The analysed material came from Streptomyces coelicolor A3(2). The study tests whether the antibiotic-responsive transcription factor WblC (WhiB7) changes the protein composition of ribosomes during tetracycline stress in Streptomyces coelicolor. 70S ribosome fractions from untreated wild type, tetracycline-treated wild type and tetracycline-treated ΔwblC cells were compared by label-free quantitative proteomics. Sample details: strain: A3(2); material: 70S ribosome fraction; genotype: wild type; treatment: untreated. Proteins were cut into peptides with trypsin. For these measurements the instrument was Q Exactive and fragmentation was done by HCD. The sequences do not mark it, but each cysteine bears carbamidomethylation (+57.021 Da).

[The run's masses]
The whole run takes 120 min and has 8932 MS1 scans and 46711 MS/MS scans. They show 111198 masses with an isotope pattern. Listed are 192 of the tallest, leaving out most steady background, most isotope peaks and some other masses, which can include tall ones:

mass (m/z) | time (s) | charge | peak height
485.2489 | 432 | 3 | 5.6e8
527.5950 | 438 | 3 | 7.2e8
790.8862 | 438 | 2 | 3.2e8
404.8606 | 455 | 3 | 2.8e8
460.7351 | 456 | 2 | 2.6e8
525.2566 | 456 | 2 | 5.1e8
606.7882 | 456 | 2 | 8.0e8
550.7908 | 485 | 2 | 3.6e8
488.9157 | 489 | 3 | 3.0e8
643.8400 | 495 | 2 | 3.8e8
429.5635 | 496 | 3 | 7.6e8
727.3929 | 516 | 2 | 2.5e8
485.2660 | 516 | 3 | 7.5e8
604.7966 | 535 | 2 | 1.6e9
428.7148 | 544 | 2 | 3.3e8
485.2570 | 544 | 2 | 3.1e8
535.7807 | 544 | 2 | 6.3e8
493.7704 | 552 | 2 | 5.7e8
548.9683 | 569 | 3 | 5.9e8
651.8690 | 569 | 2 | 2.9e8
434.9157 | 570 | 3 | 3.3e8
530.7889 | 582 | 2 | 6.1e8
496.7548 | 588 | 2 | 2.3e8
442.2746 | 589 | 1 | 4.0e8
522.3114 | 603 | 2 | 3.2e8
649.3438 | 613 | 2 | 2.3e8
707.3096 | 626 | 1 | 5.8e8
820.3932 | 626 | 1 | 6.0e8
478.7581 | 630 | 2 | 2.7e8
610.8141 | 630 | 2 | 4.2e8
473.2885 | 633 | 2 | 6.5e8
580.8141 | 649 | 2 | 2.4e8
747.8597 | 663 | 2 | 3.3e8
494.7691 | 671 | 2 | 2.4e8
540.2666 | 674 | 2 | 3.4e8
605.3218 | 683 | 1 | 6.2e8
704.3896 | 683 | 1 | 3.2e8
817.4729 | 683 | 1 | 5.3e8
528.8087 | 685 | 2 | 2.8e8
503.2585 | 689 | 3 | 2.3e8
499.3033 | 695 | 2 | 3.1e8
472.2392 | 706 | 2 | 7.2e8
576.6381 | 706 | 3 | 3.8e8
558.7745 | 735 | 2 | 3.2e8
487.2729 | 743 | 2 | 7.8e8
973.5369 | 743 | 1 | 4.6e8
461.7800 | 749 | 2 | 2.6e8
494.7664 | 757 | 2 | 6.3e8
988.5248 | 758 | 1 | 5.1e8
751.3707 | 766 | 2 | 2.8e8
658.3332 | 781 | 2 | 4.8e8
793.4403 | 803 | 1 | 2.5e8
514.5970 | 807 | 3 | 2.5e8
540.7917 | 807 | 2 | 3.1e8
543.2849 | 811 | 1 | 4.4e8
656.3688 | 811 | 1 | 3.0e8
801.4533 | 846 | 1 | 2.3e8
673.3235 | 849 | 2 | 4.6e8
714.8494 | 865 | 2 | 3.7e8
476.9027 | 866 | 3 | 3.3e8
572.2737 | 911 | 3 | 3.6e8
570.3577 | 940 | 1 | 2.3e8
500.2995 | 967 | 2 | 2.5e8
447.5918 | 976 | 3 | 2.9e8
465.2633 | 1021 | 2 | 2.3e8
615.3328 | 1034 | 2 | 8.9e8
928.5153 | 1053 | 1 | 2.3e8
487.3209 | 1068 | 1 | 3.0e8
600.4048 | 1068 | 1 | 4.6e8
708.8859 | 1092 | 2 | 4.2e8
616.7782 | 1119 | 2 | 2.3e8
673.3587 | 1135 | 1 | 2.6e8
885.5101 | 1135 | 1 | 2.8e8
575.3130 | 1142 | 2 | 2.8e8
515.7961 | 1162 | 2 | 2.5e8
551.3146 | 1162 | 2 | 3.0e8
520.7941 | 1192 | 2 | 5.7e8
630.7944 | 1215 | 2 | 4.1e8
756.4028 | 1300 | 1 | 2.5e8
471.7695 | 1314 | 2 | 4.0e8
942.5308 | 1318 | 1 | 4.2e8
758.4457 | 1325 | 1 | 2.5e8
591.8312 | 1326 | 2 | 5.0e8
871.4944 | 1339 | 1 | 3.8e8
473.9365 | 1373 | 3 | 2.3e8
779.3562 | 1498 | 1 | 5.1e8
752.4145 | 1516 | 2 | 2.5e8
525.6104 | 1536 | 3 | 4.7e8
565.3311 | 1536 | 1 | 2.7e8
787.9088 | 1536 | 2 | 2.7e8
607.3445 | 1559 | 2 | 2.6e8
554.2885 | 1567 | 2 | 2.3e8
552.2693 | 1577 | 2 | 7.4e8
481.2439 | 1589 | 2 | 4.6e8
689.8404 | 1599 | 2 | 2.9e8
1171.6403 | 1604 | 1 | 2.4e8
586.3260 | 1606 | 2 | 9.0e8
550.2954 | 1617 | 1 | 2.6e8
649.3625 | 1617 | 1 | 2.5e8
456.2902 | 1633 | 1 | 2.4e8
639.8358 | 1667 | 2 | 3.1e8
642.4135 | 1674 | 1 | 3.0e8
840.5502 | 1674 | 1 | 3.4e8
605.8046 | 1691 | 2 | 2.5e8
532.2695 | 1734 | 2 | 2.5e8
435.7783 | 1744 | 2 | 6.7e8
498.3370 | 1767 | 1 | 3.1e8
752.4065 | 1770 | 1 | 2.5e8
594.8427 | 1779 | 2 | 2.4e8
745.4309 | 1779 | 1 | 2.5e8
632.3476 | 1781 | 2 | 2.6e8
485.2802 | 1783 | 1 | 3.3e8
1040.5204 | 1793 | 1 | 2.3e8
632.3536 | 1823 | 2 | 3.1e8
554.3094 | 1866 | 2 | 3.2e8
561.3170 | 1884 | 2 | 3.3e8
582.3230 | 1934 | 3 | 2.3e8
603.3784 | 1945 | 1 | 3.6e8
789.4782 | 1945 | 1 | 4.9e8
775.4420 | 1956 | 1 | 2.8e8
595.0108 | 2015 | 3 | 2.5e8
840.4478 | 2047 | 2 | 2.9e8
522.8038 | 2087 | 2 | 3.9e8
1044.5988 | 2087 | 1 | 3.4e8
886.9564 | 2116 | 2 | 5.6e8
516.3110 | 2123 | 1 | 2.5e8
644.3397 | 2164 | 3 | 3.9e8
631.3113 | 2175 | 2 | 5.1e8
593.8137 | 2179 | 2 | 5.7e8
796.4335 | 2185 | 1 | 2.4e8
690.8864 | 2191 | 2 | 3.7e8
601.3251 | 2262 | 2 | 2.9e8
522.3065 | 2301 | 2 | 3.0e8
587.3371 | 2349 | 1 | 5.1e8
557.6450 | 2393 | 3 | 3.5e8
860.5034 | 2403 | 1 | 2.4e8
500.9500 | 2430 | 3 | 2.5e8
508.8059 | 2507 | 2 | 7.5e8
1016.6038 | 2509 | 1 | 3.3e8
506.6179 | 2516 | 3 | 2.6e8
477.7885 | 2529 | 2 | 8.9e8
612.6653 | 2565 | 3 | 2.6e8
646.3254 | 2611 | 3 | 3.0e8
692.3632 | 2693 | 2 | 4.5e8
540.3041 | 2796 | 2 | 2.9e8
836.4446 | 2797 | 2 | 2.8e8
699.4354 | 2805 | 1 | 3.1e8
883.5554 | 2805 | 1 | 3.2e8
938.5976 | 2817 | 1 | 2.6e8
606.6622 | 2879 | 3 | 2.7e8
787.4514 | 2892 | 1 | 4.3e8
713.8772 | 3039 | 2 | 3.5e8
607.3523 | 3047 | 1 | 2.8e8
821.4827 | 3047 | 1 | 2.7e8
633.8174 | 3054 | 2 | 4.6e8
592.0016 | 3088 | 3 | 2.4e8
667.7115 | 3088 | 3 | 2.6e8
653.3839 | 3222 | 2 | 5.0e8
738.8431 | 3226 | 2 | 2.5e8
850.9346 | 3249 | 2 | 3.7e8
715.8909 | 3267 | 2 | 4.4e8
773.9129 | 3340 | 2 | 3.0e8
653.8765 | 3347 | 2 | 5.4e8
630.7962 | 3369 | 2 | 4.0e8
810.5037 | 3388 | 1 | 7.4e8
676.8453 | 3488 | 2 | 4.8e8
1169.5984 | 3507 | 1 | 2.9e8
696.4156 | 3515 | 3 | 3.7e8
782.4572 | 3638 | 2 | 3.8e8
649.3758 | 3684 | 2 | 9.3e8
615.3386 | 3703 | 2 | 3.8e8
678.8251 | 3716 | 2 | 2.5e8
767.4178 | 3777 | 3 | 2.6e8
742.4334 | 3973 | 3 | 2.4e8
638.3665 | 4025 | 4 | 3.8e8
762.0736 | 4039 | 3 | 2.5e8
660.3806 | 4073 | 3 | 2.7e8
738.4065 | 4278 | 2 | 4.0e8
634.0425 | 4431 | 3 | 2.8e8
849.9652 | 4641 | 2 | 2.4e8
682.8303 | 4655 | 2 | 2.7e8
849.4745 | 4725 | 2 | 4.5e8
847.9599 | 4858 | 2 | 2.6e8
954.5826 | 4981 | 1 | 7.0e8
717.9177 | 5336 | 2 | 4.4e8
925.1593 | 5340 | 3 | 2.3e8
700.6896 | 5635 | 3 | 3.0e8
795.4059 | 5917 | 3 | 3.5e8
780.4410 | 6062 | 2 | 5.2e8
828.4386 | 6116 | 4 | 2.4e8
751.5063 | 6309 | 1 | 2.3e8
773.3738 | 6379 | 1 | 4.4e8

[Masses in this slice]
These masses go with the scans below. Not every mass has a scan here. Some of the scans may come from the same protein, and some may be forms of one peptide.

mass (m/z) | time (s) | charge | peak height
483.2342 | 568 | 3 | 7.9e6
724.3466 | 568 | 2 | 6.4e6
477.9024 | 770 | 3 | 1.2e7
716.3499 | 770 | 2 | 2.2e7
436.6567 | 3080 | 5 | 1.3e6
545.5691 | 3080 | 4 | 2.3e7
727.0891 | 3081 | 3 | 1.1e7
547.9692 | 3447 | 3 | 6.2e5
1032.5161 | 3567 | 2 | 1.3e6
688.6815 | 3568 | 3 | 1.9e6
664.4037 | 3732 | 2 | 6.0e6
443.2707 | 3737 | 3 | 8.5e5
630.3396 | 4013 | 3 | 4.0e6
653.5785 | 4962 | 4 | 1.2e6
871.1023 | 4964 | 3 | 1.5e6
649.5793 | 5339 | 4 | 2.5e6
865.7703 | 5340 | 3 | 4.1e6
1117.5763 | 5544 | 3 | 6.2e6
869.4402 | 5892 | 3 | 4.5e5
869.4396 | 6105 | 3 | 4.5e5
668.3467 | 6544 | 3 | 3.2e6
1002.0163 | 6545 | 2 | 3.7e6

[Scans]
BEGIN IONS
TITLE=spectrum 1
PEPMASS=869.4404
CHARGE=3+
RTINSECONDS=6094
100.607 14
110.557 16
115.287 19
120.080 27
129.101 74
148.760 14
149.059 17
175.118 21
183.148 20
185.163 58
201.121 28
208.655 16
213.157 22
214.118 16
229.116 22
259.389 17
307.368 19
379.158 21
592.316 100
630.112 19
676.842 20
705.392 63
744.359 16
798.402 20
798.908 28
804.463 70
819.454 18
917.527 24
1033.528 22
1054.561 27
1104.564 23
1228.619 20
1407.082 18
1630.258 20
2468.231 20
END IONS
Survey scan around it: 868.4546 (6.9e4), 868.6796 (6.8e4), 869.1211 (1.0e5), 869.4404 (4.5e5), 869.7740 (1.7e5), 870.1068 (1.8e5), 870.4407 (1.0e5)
Marked peaks: immonium F = 120.080, a2 = 129.101, y1 = 175.118, internal-IV-CO = 185.163, internal-VT = 201.121, internal-IV = 213.157, b3 = 214.118, internal-DI = 229.116, y5 = 592.316, y6 = 705.392, y23^3 = 798.402, y7 = 804.463, b13 = 1228.619
Shortlist:
* GVGAVTESDIDLAMGSDAIVIGFNVR | weak
Source protein: Translation initiation factor IF-2 (infB, Q8CJQ8), if the peptide is right

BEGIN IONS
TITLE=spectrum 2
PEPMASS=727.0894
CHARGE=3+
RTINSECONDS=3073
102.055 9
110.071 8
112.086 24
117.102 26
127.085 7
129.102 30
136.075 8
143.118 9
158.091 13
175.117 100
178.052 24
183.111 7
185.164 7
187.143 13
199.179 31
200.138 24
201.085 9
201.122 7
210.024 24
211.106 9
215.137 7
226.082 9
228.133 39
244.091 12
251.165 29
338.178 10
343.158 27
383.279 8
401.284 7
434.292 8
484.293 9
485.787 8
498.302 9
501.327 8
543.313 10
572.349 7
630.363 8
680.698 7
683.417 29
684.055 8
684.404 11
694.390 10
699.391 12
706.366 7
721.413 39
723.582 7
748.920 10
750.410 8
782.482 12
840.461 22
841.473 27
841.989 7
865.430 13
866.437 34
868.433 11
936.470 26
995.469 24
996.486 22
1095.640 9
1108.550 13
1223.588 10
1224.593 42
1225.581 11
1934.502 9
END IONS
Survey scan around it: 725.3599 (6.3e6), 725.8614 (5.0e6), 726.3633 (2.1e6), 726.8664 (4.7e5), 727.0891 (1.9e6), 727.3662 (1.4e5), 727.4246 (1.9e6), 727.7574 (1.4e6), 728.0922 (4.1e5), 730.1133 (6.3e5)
Marked peaks: immonium E = 102.055, immonium R-NH3 = 112.086, y1-NH3 = 158.091, y1 = 175.117, a2 = 199.179, y4^2 = 251.165, b3 = 383.279, y4-NH3 = 484.293, y8^2 = 485.787, b4 = 498.302, y4 = 501.327, y5 = 630.363, b6 = 683.417, y12^2 = 699.391, prec-NH3^3 = 721.413, y13^2 = 748.920, b7 = 782.482, y7-NH3 = 840.461, y15^2 = 841.473, b10 = 1095.640
Shortlist:
* LLRDGKVIAENLNIEGLRR | very strong
Source protein: Translation initiation factor IF-2 (infB, Q8CJQ8)

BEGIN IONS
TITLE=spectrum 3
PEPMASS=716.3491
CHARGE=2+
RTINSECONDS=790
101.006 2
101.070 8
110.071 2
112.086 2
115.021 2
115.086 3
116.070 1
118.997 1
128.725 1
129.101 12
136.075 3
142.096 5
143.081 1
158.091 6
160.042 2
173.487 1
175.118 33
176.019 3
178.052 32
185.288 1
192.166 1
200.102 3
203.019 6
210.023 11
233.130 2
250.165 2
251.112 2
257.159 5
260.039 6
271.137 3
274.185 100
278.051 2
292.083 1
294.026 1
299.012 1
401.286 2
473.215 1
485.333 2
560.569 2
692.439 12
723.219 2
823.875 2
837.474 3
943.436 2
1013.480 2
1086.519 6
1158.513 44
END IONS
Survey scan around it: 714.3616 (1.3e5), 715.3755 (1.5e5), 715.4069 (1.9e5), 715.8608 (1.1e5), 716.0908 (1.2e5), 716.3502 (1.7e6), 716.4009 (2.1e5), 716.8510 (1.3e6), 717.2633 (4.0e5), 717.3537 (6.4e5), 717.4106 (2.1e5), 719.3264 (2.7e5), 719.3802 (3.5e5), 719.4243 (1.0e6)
Marked peaks: immonium Q = 101.070, immonium R-NH3 = 112.086, a2 = 115.086, b2 = 143.081, y1-NH3 = 158.091, y1 = 175.118, internal-AQ = 200.102, y2-NH3 = 257.159, b3 = 271.137, y2 = 274.185, b5 = 473.215, b11 = 1158.513
Shortlist:
* AAQMAEREGVDVR | strong
Source protein: Translation initiation factor IF-2 (infB, Q8CJQ8)

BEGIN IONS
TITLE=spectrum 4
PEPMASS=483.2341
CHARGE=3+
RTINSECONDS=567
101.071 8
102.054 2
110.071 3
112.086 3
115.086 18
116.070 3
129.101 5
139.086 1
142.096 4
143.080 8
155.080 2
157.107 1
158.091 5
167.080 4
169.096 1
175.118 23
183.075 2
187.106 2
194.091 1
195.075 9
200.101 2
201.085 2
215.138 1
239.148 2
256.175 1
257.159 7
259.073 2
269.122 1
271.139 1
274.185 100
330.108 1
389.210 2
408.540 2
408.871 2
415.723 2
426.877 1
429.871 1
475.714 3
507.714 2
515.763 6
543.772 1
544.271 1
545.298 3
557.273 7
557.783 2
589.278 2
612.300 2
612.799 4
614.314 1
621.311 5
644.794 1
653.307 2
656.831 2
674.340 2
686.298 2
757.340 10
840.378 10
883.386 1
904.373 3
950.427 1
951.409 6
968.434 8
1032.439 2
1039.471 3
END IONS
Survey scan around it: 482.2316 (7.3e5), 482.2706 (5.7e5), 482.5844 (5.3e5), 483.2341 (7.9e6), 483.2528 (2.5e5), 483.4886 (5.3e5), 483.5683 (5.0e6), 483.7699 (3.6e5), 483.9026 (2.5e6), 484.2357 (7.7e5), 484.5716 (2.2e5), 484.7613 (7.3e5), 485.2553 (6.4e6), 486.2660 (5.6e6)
Compared with scan 3, this peptide measures about 16.00 Da heavier. Shared peaks include that scan's b2, b3, y1 and y2.
Marked peaks: immonium Q = 101.071, immonium E = 102.054, immonium R-NH3 = 112.086, a2 = 115.086, b2 = 143.080, y1-H2O = 157.107, y1-NH3 = 158.091, y1 = 175.118, internal-AE-H2O = 183.075, internal-AQ = 200.101, internal-AE = 201.085, y2-H2O = 256.175, y2-NH3 = 257.159, b3 = 271.139, y2 = 274.185, y3 = 389.210, y7^2 = 415.723, y9^2 = 515.763, y5 = 545.298, y10^2 = 589.278, y11-CH4SO^2 = 621.311, y11-NH3^2 = 644.794, y11^2 = 653.307, y6 = 674.340
Shortlist:
* AAQM(ox)AEREGVDVR | very strong
Source protein: Translation initiation factor IF-2 (infB, Q8CJQ8)

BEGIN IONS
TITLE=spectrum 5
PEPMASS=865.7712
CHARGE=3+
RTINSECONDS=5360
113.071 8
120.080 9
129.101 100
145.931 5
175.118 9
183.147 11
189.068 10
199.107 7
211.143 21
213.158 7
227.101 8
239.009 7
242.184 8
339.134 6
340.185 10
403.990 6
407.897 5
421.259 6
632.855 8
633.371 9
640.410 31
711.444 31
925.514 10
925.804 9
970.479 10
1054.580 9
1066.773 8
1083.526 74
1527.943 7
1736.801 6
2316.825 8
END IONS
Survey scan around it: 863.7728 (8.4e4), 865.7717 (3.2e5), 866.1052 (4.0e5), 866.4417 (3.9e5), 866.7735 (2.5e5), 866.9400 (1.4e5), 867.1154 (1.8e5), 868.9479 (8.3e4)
Marked peaks: immonium F = 120.080, y1 = 175.118, b2 = 189.068, y3 = 421.259, y16^2 = 970.479, y18^2 = 1083.526
Shortlist:
* GMLKPEYEEVELGTAEIREVFR | weak
Source protein: Translation initiation factor IF-2 (infB, Q8CJQ8), if the peptide is right

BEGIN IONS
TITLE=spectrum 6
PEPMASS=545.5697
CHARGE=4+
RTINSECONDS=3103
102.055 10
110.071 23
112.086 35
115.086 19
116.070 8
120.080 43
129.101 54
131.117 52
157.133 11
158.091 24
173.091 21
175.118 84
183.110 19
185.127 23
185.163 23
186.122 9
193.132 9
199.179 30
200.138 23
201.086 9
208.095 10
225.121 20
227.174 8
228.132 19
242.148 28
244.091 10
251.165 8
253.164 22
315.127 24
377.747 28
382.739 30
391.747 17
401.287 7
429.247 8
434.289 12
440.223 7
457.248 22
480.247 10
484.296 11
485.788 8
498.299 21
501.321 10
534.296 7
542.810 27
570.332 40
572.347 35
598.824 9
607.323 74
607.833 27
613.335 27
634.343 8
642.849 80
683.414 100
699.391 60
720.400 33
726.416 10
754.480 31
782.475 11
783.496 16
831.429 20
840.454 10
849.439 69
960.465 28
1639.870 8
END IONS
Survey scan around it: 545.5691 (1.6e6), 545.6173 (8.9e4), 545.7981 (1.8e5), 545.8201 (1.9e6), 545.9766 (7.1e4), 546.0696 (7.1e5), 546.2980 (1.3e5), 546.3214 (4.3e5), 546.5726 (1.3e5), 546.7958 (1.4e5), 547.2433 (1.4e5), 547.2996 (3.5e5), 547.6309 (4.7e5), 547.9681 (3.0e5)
The same neutral mass as scan 2, in a different charge state. The peaks in common include that scan's b4, b6, b7, y1, y4, y4^2, y8^2 and y12^2.
Marked peaks: immonium E = 102.055, immonium R-NH3 = 112.086, y1-NH3 = 158.091, y1 = 175.118, a2 = 199.179, b2 = 227.174, y4^2 = 251.165, internal-AEN = 315.127, b7-H2O^2 = 382.739, b7^2 = 391.747, y7^2 = 429.247, internal-RDGK = 457.248, y4-NH3 = 484.296, y8^2 = 485.788, b4 = 498.299, y4 = 501.321, y9-NH3^2 = 534.296, y9^2 = 542.810, y10-NH3^2 = 598.824, y5-NH3 = 613.335, y11^2 = 642.849, b6 = 683.414, y12^2 = 699.391, y6-NH3 = 726.416, b7 = 782.475, y7-NH3 = 840.454
Shortlist:
* LLRDGKVIAENLNIEGLRR | very strong
Source protein: Translation initiation factor IF-2 (infB, Q8CJQ8)

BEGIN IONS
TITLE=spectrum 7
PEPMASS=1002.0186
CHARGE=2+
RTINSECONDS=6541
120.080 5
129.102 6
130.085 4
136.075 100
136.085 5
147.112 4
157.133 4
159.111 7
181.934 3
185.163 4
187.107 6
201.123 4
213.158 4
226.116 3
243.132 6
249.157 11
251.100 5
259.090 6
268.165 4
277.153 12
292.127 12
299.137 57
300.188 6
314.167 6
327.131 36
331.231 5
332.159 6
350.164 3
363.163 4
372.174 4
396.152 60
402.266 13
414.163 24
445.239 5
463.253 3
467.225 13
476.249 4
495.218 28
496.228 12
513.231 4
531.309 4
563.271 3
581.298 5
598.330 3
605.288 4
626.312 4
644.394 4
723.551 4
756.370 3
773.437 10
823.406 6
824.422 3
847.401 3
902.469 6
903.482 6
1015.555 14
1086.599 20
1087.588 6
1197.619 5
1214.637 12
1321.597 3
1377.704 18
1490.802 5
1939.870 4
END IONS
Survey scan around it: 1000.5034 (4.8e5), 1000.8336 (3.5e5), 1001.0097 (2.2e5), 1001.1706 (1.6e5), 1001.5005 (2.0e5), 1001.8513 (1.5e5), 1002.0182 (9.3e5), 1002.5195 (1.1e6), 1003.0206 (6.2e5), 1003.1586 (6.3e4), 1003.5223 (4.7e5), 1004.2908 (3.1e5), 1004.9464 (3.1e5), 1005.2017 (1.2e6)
Marked peaks: y1-H2O = 129.102, y1-NH3 = 130.085, immonium Y = 136.075, y1 = 147.112, internal-SV-CO = 159.111, internal-VI-CO = 185.163, internal-SV = 187.107, internal-VI = 213.158, internal-IE = 243.132, internal-IY-CO = 249.157, internal-YS = 251.100, internal-EE = 259.090, internal-IY = 277.153, internal-YQ = 292.127, a2 = 299.137, internal-SVI = 300.188, internal-AIE = 314.167, b2 = 327.131, y3 = 331.231, internal-YQA = 363.163, internal-IEE = 372.174, b3-H2O = 396.152, y4 = 402.266, b3 = 414.163, internal-YSVI = 463.253, internal-IYQA = 476.249, b4-H2O = 495.218, b4 = 513.231, y5 = 531.309, b5 = 626.312, y6 = 644.394, y7 = 773.437, y8 = 902.469, y9 = 1015.555, y10 = 1086.599, y11-NH3 = 1197.619, y12 = 1377.704, y13 = 1490.802
Shortlist:
* YYSVIYQAIEEIEAALK | very strong
Source protein: Translation initiation factor IF-2 (infB, Q8CJQ8)

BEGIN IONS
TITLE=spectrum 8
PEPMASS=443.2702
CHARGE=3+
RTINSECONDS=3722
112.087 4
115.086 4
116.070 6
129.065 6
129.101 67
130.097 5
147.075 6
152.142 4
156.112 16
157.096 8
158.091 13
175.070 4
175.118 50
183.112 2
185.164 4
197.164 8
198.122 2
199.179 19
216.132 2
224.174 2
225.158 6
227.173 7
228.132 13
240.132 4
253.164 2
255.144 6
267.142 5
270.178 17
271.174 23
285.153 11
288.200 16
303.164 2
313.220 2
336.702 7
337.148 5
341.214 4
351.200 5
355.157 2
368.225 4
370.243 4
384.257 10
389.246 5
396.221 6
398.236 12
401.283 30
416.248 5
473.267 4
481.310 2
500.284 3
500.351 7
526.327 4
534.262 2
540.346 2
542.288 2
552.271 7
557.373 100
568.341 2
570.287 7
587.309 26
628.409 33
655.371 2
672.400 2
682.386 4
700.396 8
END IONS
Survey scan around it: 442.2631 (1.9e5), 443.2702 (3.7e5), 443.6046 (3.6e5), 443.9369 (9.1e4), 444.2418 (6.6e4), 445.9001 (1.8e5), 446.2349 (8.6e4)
Marked peaks: immonium R-NH3 = 112.087, internal-AG = 129.065, internal-GV-CO = 129.101, a2 = 147.075, internal-GV = 157.096, y1-NH3 = 158.091, b2 = 175.070, y1 = 175.118, internal-SK-H2O = 198.122, internal-LI-CO = 199.179, internal-SK = 216.132, internal-LI = 227.173, b5-H2O^2 = 228.132, internal-GVL = 270.178, y2-NH3 = 271.174, b3-H2O = 285.153, y2 = 288.200, b3 = 303.164, internal-IAGV = 341.214, y3-NH3 = 384.257, b4-H2O = 398.236, y3 = 401.283, b4 = 416.248, b5 = 473.267, y4 = 500.351, y5-NH3 = 540.346, y5 = 557.373, b12-H2O^2 = 568.341, b6-NH3 = 570.287, b6 = 587.309, y6 = 628.409, a7 = 672.400, b7-H2O = 682.386, b7 = 700.396
Shortlist:
* SSKLGNIAGVLIR | very strong
Source protein: Translation initiation factor IF-2 (infB, Q8CJQ8)

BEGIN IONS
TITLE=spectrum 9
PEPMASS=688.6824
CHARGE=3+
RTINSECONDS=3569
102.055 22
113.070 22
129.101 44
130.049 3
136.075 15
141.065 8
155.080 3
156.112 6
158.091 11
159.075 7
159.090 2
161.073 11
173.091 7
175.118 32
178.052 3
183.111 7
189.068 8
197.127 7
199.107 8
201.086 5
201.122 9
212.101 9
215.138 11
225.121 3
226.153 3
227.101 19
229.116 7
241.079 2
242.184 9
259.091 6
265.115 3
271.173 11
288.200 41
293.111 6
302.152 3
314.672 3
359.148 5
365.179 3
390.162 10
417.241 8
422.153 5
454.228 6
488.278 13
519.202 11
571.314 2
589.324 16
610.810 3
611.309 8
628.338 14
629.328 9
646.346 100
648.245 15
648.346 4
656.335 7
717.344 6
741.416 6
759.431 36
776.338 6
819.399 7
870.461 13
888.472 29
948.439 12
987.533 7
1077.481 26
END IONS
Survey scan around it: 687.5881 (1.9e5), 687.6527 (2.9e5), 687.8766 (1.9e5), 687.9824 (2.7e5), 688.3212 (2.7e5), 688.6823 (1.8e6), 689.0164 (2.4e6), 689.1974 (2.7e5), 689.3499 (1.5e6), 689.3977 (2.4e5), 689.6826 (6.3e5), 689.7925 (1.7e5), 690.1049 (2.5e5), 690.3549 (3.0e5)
Marked peaks: immonium E = 102.055, immonium Y = 136.075, internal-GT-H2O = 141.065, internal-TA-H2O = 155.080, y1-NH3 = 158.091, internal-GT = 159.075, a2 = 161.073, internal-TA = 173.091, y1 = 175.118, b2 = 189.068, internal-PE-CO = 199.107, internal-AE = 201.086, internal-EV-CO = 201.122, internal-KP = 226.153, internal-PE = 227.101, internal-EV = 229.116, internal-EE-H2O = 241.079, internal-LK = 242.184, internal-EE = 259.091, internal-EY-CO = 265.115, y2-NH3 = 271.173, y2 = 288.200, internal-EY = 293.111, b3 = 302.152, y6-H2O^2 = 314.672, internal-PEY = 390.162, y3 = 417.241, internal-EYE = 422.153, y4 = 488.278, internal-PEYE = 519.202, y5-H2O = 571.314, y5 = 589.324, y6-H2O = 628.338, y6 = 646.346, internal-PEYEE = 648.245, b6 = 656.335, y7-H2O = 741.416, y7 = 759.431, b7 = 819.399, y8-H2O = 870.461, y8 = 888.472, b8 = 948.439, y9 = 987.533, b9 = 1077.481
Shortlist:
* GMLKPEYEEVELGTAEIR | strong
Source protein: Translation initiation factor IF-2 (infB, Q8CJQ8)

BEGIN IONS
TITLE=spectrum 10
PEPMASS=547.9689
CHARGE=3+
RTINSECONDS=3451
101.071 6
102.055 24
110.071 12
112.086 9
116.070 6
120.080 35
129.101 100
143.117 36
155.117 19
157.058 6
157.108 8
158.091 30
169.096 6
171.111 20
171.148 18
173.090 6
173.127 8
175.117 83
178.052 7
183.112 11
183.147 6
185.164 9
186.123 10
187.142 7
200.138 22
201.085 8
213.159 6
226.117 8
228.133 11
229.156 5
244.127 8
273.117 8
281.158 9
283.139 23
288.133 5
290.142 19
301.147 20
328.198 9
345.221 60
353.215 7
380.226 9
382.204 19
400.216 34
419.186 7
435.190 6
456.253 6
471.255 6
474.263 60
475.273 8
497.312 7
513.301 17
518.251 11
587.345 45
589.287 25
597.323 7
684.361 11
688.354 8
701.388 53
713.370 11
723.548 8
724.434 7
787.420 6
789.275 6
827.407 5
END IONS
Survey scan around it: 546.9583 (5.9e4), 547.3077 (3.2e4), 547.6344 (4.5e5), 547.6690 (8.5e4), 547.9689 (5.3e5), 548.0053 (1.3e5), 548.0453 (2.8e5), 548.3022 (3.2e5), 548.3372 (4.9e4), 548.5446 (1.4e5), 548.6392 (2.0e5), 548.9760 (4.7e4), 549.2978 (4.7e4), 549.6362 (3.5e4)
Marked peaks: immonium E = 102.055, immonium R-NH3 = 112.086, internal-GL-CO = 143.117, y1-H2O = 157.108, y1-NH3 = 158.091, internal-GL = 171.111, internal-AE-CO = 173.090, y1 = 175.117, internal-VI-CO = 185.164, internal-GK = 186.123, internal-NL-CO = 200.138, internal-AE = 201.085, internal-VI = 213.159, internal-NL = 228.133, b3-H2O = 283.139, b3 = 301.147, y3-NH3 = 328.198, y3 = 345.221, b4-H2O = 382.204, b4 = 400.216, y4-H2O = 456.253, y4 = 474.263, b5 = 513.301, y5 = 587.345, y6-NH3 = 684.361, y6 = 701.388, b7 = 713.370
Shortlist:
* DGKVIAENLNIEGLR with an M+1 precursor | very strong
Source protein: Translation initiation factor IF-2 (infB, Q8CJQ8)

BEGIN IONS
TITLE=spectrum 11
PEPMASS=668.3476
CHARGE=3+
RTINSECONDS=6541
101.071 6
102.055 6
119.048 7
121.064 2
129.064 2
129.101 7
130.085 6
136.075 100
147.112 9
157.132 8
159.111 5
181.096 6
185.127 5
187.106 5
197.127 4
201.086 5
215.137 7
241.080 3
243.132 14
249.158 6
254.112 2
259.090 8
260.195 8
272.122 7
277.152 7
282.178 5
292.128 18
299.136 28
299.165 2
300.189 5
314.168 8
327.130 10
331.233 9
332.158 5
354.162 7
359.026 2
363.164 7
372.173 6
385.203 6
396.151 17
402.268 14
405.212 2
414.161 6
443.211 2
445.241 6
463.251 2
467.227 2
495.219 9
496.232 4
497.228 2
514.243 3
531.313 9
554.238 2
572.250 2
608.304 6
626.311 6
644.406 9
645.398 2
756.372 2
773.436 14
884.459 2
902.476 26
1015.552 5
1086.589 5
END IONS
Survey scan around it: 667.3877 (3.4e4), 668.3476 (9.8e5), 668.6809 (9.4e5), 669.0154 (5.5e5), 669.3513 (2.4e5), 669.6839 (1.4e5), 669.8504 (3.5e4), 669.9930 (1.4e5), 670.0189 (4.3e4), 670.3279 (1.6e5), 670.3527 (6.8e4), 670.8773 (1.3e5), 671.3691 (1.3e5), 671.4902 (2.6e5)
Same neutral mass as scan 7, at another charge and at about the same time. Recurring here: that scan's y3, y4, y5, y6, y7, y8, y9 and y10.
Marked peaks: immonium Q = 101.071, immonium E = 102.055, y1-H2O = 129.101, y1-NH3 = 130.085, immonium Y = 136.075, y1 = 147.112, internal-AI-CO = 157.132, internal-SV-CO = 159.111, internal-AI = 185.127, internal-SV = 187.106, internal-EA = 201.086, internal-IE-CO = 215.137, internal-EE-H2O = 241.080, internal-IE = 243.132, internal-IY-CO = 249.158, internal-EAA-H2O = 254.112, internal-EE = 259.090, y2 = 260.195, internal-EAA = 272.122, internal-IY = 277.152, internal-SVI-H2O = 282.178, internal-YQ = 292.128, a2 = 299.136, internal-SVI = 300.189, internal-AIE = 314.168, b2 = 327.130, y3 = 331.233, internal-IEE-H2O = 354.162, internal-YQA = 363.164, internal-IEE = 372.173, internal-IEAA = 385.203, b3-H2O = 396.151, y4 = 402.268, internal-IYQ = 405.212, b3 = 414.161, internal-AIEE = 443.211, internal-YSVI = 463.251, b4-H2O = 495.219, y5 = 531.313, b5-H2O = 608.304, b5 = 626.311, y6 = 644.406, y7 = 773.436, y8-H2O = 884.459, y8 = 902.476, y9 = 1015.552, y10 = 1086.589
Shortlist:
* YYSVIYQAIEEIEAALK | very strong
Source protein: Translation initiation factor IF-2 (infB, Q8CJQ8)

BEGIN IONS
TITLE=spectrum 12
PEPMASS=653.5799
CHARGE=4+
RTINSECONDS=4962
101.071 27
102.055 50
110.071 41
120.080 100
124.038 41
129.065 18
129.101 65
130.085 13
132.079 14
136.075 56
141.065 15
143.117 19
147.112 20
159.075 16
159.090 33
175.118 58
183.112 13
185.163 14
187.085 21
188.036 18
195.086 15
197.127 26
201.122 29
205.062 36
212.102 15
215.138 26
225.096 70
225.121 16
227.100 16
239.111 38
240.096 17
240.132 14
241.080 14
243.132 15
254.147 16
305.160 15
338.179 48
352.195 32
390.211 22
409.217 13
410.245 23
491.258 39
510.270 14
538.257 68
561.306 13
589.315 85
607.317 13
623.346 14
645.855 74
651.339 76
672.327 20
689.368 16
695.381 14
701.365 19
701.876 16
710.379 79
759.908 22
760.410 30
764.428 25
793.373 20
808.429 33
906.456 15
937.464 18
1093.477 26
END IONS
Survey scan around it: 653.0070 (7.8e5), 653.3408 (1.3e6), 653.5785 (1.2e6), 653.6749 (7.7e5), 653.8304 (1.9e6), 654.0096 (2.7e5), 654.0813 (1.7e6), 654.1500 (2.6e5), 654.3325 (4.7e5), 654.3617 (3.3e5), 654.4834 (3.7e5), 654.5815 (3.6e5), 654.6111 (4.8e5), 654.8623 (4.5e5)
Marked peaks: immonium E = 102.055, immonium F = 120.080, immonium Y = 136.075, b2-CH4SO = 141.065, y1 = 175.118, b2 = 205.062, b3-CH4SO = 254.147, y2-NH3 = 305.160, y6^2 = 410.245, y10^2 = 589.315, y11^2 = 645.855, b6 = 672.327, y5-NH3 = 689.368, y12-H2O^2 = 701.365, y12^2 = 710.379, y13^2 = 759.908, y13^2 isotope = 760.410, b9 = 1093.477
Shortlist:
* GM(ox)LKPEYEEVELGTAEIREVFR | strong
Source protein: Translation initiation factor IF-2 (infB, Q8CJQ8)
Looks chimeric with: SHIAEILQQEGFITGWK (3+), giving y1 = 147.112, b2 = 225.096, b3 = 338.179, y3 = 390.211, b4 = 409.217, y4 = 491.258, b5 = 538.257, b6 = 651.339, b7 = 764.428, y7 = 808.429, y8 = 937.464

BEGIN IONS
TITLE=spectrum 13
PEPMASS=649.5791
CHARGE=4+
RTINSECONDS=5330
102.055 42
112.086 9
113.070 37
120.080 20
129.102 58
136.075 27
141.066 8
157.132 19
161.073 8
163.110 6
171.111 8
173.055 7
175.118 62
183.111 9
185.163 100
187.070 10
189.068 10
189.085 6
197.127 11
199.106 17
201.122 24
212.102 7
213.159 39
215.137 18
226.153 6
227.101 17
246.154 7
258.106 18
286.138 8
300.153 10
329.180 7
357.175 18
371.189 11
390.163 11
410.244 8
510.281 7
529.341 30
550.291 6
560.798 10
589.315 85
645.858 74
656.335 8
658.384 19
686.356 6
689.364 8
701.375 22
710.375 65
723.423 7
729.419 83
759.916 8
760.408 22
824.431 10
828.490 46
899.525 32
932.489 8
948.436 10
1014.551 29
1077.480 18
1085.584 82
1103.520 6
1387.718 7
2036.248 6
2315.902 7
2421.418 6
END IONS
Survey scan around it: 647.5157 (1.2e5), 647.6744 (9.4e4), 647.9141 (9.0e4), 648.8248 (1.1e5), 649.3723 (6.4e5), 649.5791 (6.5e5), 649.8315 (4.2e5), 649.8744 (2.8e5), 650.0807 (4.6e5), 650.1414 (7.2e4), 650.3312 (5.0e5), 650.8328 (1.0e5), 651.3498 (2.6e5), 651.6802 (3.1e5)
Against scan 12, this peptide measures about 16.00 Da lighter. The peaks in common include that scan's y1, y6^2, y10^2, y11^2, y12^2 and y13^2. Moved by the same mass: scan 12's b6 to 656.335, b9 to 1077.480.
Marked peaks: immonium E = 102.055, immonium R-NH3 = 112.086, immonium F = 120.080, immonium Y = 136.075, a2 = 161.073, y1 = 175.118, b2 = 189.068, internal-ELG = 300.153, internal-PEY = 390.163, y6^2 = 410.244, y8^2 = 510.281, y4 = 550.291, y9^2 = 560.798, y10^2 = 589.315, y11^2 = 645.858, b6 = 656.335, y5-NH3 = 689.364, y12-H2O^2 = 701.375, y12^2 = 710.375, y13^2 = 759.916, y14^2 = 824.431, b8 = 948.436, b9 = 1077.480
Shortlist:
* GMLKPEYEEVELGTAEIREVFR | very strong
Source protein: Translation initiation factor IF-2 (infB, Q8CJQ8)
Looks chimeric with: VIADAVAEGLIAR (2+), giving b2 = 213.159, y2 = 246.154, y5 = 529.341, y6 = 658.384, y7 = 729.419, y8 = 828.490, y9 = 899.525, y10 = 1014.551, y11 = 1085.584

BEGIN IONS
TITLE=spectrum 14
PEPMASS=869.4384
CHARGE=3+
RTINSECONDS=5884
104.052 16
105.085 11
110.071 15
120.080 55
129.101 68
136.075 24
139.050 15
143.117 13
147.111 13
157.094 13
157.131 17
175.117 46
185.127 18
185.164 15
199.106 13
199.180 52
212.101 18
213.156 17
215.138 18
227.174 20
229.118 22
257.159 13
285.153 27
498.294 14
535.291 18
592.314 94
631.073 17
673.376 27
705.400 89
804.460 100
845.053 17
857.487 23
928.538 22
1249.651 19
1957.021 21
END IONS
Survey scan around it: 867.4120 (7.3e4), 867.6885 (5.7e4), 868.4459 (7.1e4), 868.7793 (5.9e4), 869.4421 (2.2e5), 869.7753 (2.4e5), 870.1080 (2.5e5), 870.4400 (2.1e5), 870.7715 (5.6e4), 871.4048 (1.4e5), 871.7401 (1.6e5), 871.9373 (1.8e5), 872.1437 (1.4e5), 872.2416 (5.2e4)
Marked peaks: immonium M = 104.052, immonium F = 120.080, a2 = 129.101, b2 = 157.094, internal-LA-CO = 157.131, y1 = 175.117, internal-LA = 185.127, internal-IV-CO = 185.164, internal-IV = 213.156, internal-DI = 229.118, y2-NH3 = 257.159, b4 = 285.153, y4 = 535.291, y5 = 592.314, y6 = 705.400, y7 = 804.460
Shortlist:
* GVGAVTESDIDLAMGSDAIVIGFNVR | strong
Source protein: Translation initiation factor IF-2 (infB, Q8CJQ8)

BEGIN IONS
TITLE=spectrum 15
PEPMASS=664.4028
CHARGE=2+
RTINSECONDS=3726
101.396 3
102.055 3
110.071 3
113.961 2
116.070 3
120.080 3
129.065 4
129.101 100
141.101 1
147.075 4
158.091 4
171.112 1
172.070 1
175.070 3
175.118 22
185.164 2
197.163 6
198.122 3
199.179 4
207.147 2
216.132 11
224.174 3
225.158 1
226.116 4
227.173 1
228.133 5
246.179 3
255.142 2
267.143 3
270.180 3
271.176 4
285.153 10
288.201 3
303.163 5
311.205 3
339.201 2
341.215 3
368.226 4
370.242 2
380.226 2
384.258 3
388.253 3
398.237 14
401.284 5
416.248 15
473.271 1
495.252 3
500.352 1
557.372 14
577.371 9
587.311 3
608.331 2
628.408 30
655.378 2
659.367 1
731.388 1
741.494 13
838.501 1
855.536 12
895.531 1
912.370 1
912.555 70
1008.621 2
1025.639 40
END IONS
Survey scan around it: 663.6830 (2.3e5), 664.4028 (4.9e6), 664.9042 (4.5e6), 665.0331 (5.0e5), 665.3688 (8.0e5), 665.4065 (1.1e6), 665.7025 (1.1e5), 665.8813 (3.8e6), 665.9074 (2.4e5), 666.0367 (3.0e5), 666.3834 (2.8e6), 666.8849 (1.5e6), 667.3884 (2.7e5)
Same neutral mass as scan 8, at another charge and at about the same time. Shared peaks include that scan's b5, b6, y1, y2, y3, y4, y5 and y6.
Marked peaks: internal-AG = 129.065, a2 = 147.075, y1-NH3 = 158.091, internal-LG = 171.112, internal-GN = 172.070, b2 = 175.070, y1 = 175.118, internal-SK-H2O = 198.122, internal-LI-CO = 199.179, internal-SK = 216.132, internal-LI = 227.173, internal-NI = 228.133, internal-GVL = 270.180, y2-NH3 = 271.176, b3-H2O = 285.153, y2 = 288.201, b3 = 303.163, internal-IAGV = 341.215, y3-NH3 = 384.258, a4 = 388.253, b4-H2O = 398.237, y3 = 401.284, b4 = 416.248, b5 = 473.271, y4 = 500.352, y5 = 557.372, y11^2 = 577.371, b6 = 587.311, y6 = 628.408, y7 = 741.494, y8-NH3 = 838.501, y8 = 855.536, y9-NH3 = 895.531, y9 = 912.555, y10-NH3 = 1008.621, y10 = 1025.639
Shortlist:
* SSKLGNIAGVLIR | very strong
Source protein: Translation initiation factor IF-2 (infB, Q8CJQ8)

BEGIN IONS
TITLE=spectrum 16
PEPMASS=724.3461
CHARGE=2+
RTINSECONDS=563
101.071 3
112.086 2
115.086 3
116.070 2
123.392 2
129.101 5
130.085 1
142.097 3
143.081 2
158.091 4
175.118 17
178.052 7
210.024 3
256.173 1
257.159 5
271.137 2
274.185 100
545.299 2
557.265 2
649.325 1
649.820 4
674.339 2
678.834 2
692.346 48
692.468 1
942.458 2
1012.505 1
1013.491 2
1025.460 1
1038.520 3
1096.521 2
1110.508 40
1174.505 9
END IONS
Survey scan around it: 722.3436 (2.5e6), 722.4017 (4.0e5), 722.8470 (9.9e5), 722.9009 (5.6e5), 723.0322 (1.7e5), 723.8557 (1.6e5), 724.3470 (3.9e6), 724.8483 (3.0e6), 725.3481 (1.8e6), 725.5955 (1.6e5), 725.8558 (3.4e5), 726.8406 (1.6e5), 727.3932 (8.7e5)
Same neutral mass as scan 4, at another charge and at about the same time. The peaks in common include that scan's b2, b3, y1, y2, y5 and y6.
Marked peaks: immonium Q = 101.071, immonium R-NH3 = 112.086, a2 = 115.086, b2 = 143.081, y1-NH3 = 158.091, y1 = 175.118, y2-H2O = 256.173, y2-NH3 = 257.159, b3 = 271.137, y2 = 274.185, y5 = 545.299, y6 = 674.339, prec-CH4SO^2 = 692.346, y8-NH3 = 942.458, y9-H2O = 1012.505, y9-NH3 = 1013.491, b11-CH4SO = 1110.508, b11 = 1174.505
Shortlist:
* AAQM(ox)AEREGVDVR | very strong
Source protein: Translation initiation factor IF-2 (infB, Q8CJQ8)

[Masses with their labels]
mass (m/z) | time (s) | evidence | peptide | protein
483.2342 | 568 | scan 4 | AAQM(ox)AEREGVDVR | infB
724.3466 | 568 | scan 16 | AAQM(ox)AEREGVDVR | infB
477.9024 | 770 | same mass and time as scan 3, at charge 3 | AAQMAEREGVDVR | infB
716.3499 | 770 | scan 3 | AAQMAEREGVDVR | infB
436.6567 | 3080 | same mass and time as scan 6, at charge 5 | LLRDGKVIAENLNIEGLRR | infB
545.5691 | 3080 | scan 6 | LLRDGKVIAENLNIEGLRR | infB
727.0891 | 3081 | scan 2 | LLRDGKVIAENLNIEGLRR | infB
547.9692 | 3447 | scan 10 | DGKVIAENLNIEGLR with an M+1 precursor | infB
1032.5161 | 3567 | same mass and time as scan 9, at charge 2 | GMLKPEYEEVELGTAEIR | infB
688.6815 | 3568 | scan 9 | GMLKPEYEEVELGTAEIR | infB
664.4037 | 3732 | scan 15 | SSKLGNIAGVLIR | infB
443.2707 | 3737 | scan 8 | SSKLGNIAGVLIR | infB
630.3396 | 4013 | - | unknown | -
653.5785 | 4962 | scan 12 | GM(ox)LKPEYEEVELGTAEIREVFR | infB
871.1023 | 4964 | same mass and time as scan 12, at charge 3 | GM(ox)LKPEYEEVELGTAEIREVFR | infB
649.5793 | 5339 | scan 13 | GMLKPEYEEVELGTAEIREVFR | infB
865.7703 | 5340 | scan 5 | GMLKPEYEEVELGTAEIREVFR (uncertain) | infB, if the peptide is right
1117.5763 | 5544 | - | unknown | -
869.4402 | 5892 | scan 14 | GVGAVTESDIDLAMGSDAIVIGFNVR | infB
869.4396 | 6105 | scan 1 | GVGAVTESDIDLAMGSDAIVIGFNVR (uncertain) | infB, if the peptide is right
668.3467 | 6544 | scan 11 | YYSVIYQAIEEIEAALK | infB
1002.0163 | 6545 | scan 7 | YYSVIYQAIEEIEAALK | infB

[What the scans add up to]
- Scans 2, 3, 4, 6, 7, 8, 9, 10, 11, 12, 13, 14, 15 and 16: 8 peptides of Translation initiation factor IF-2 (infB, Q8CJQ8). These scans cover residues 868-893, 898-962 and 974-992 of its 1033 residues. Scans 1 and 5 may belong here too.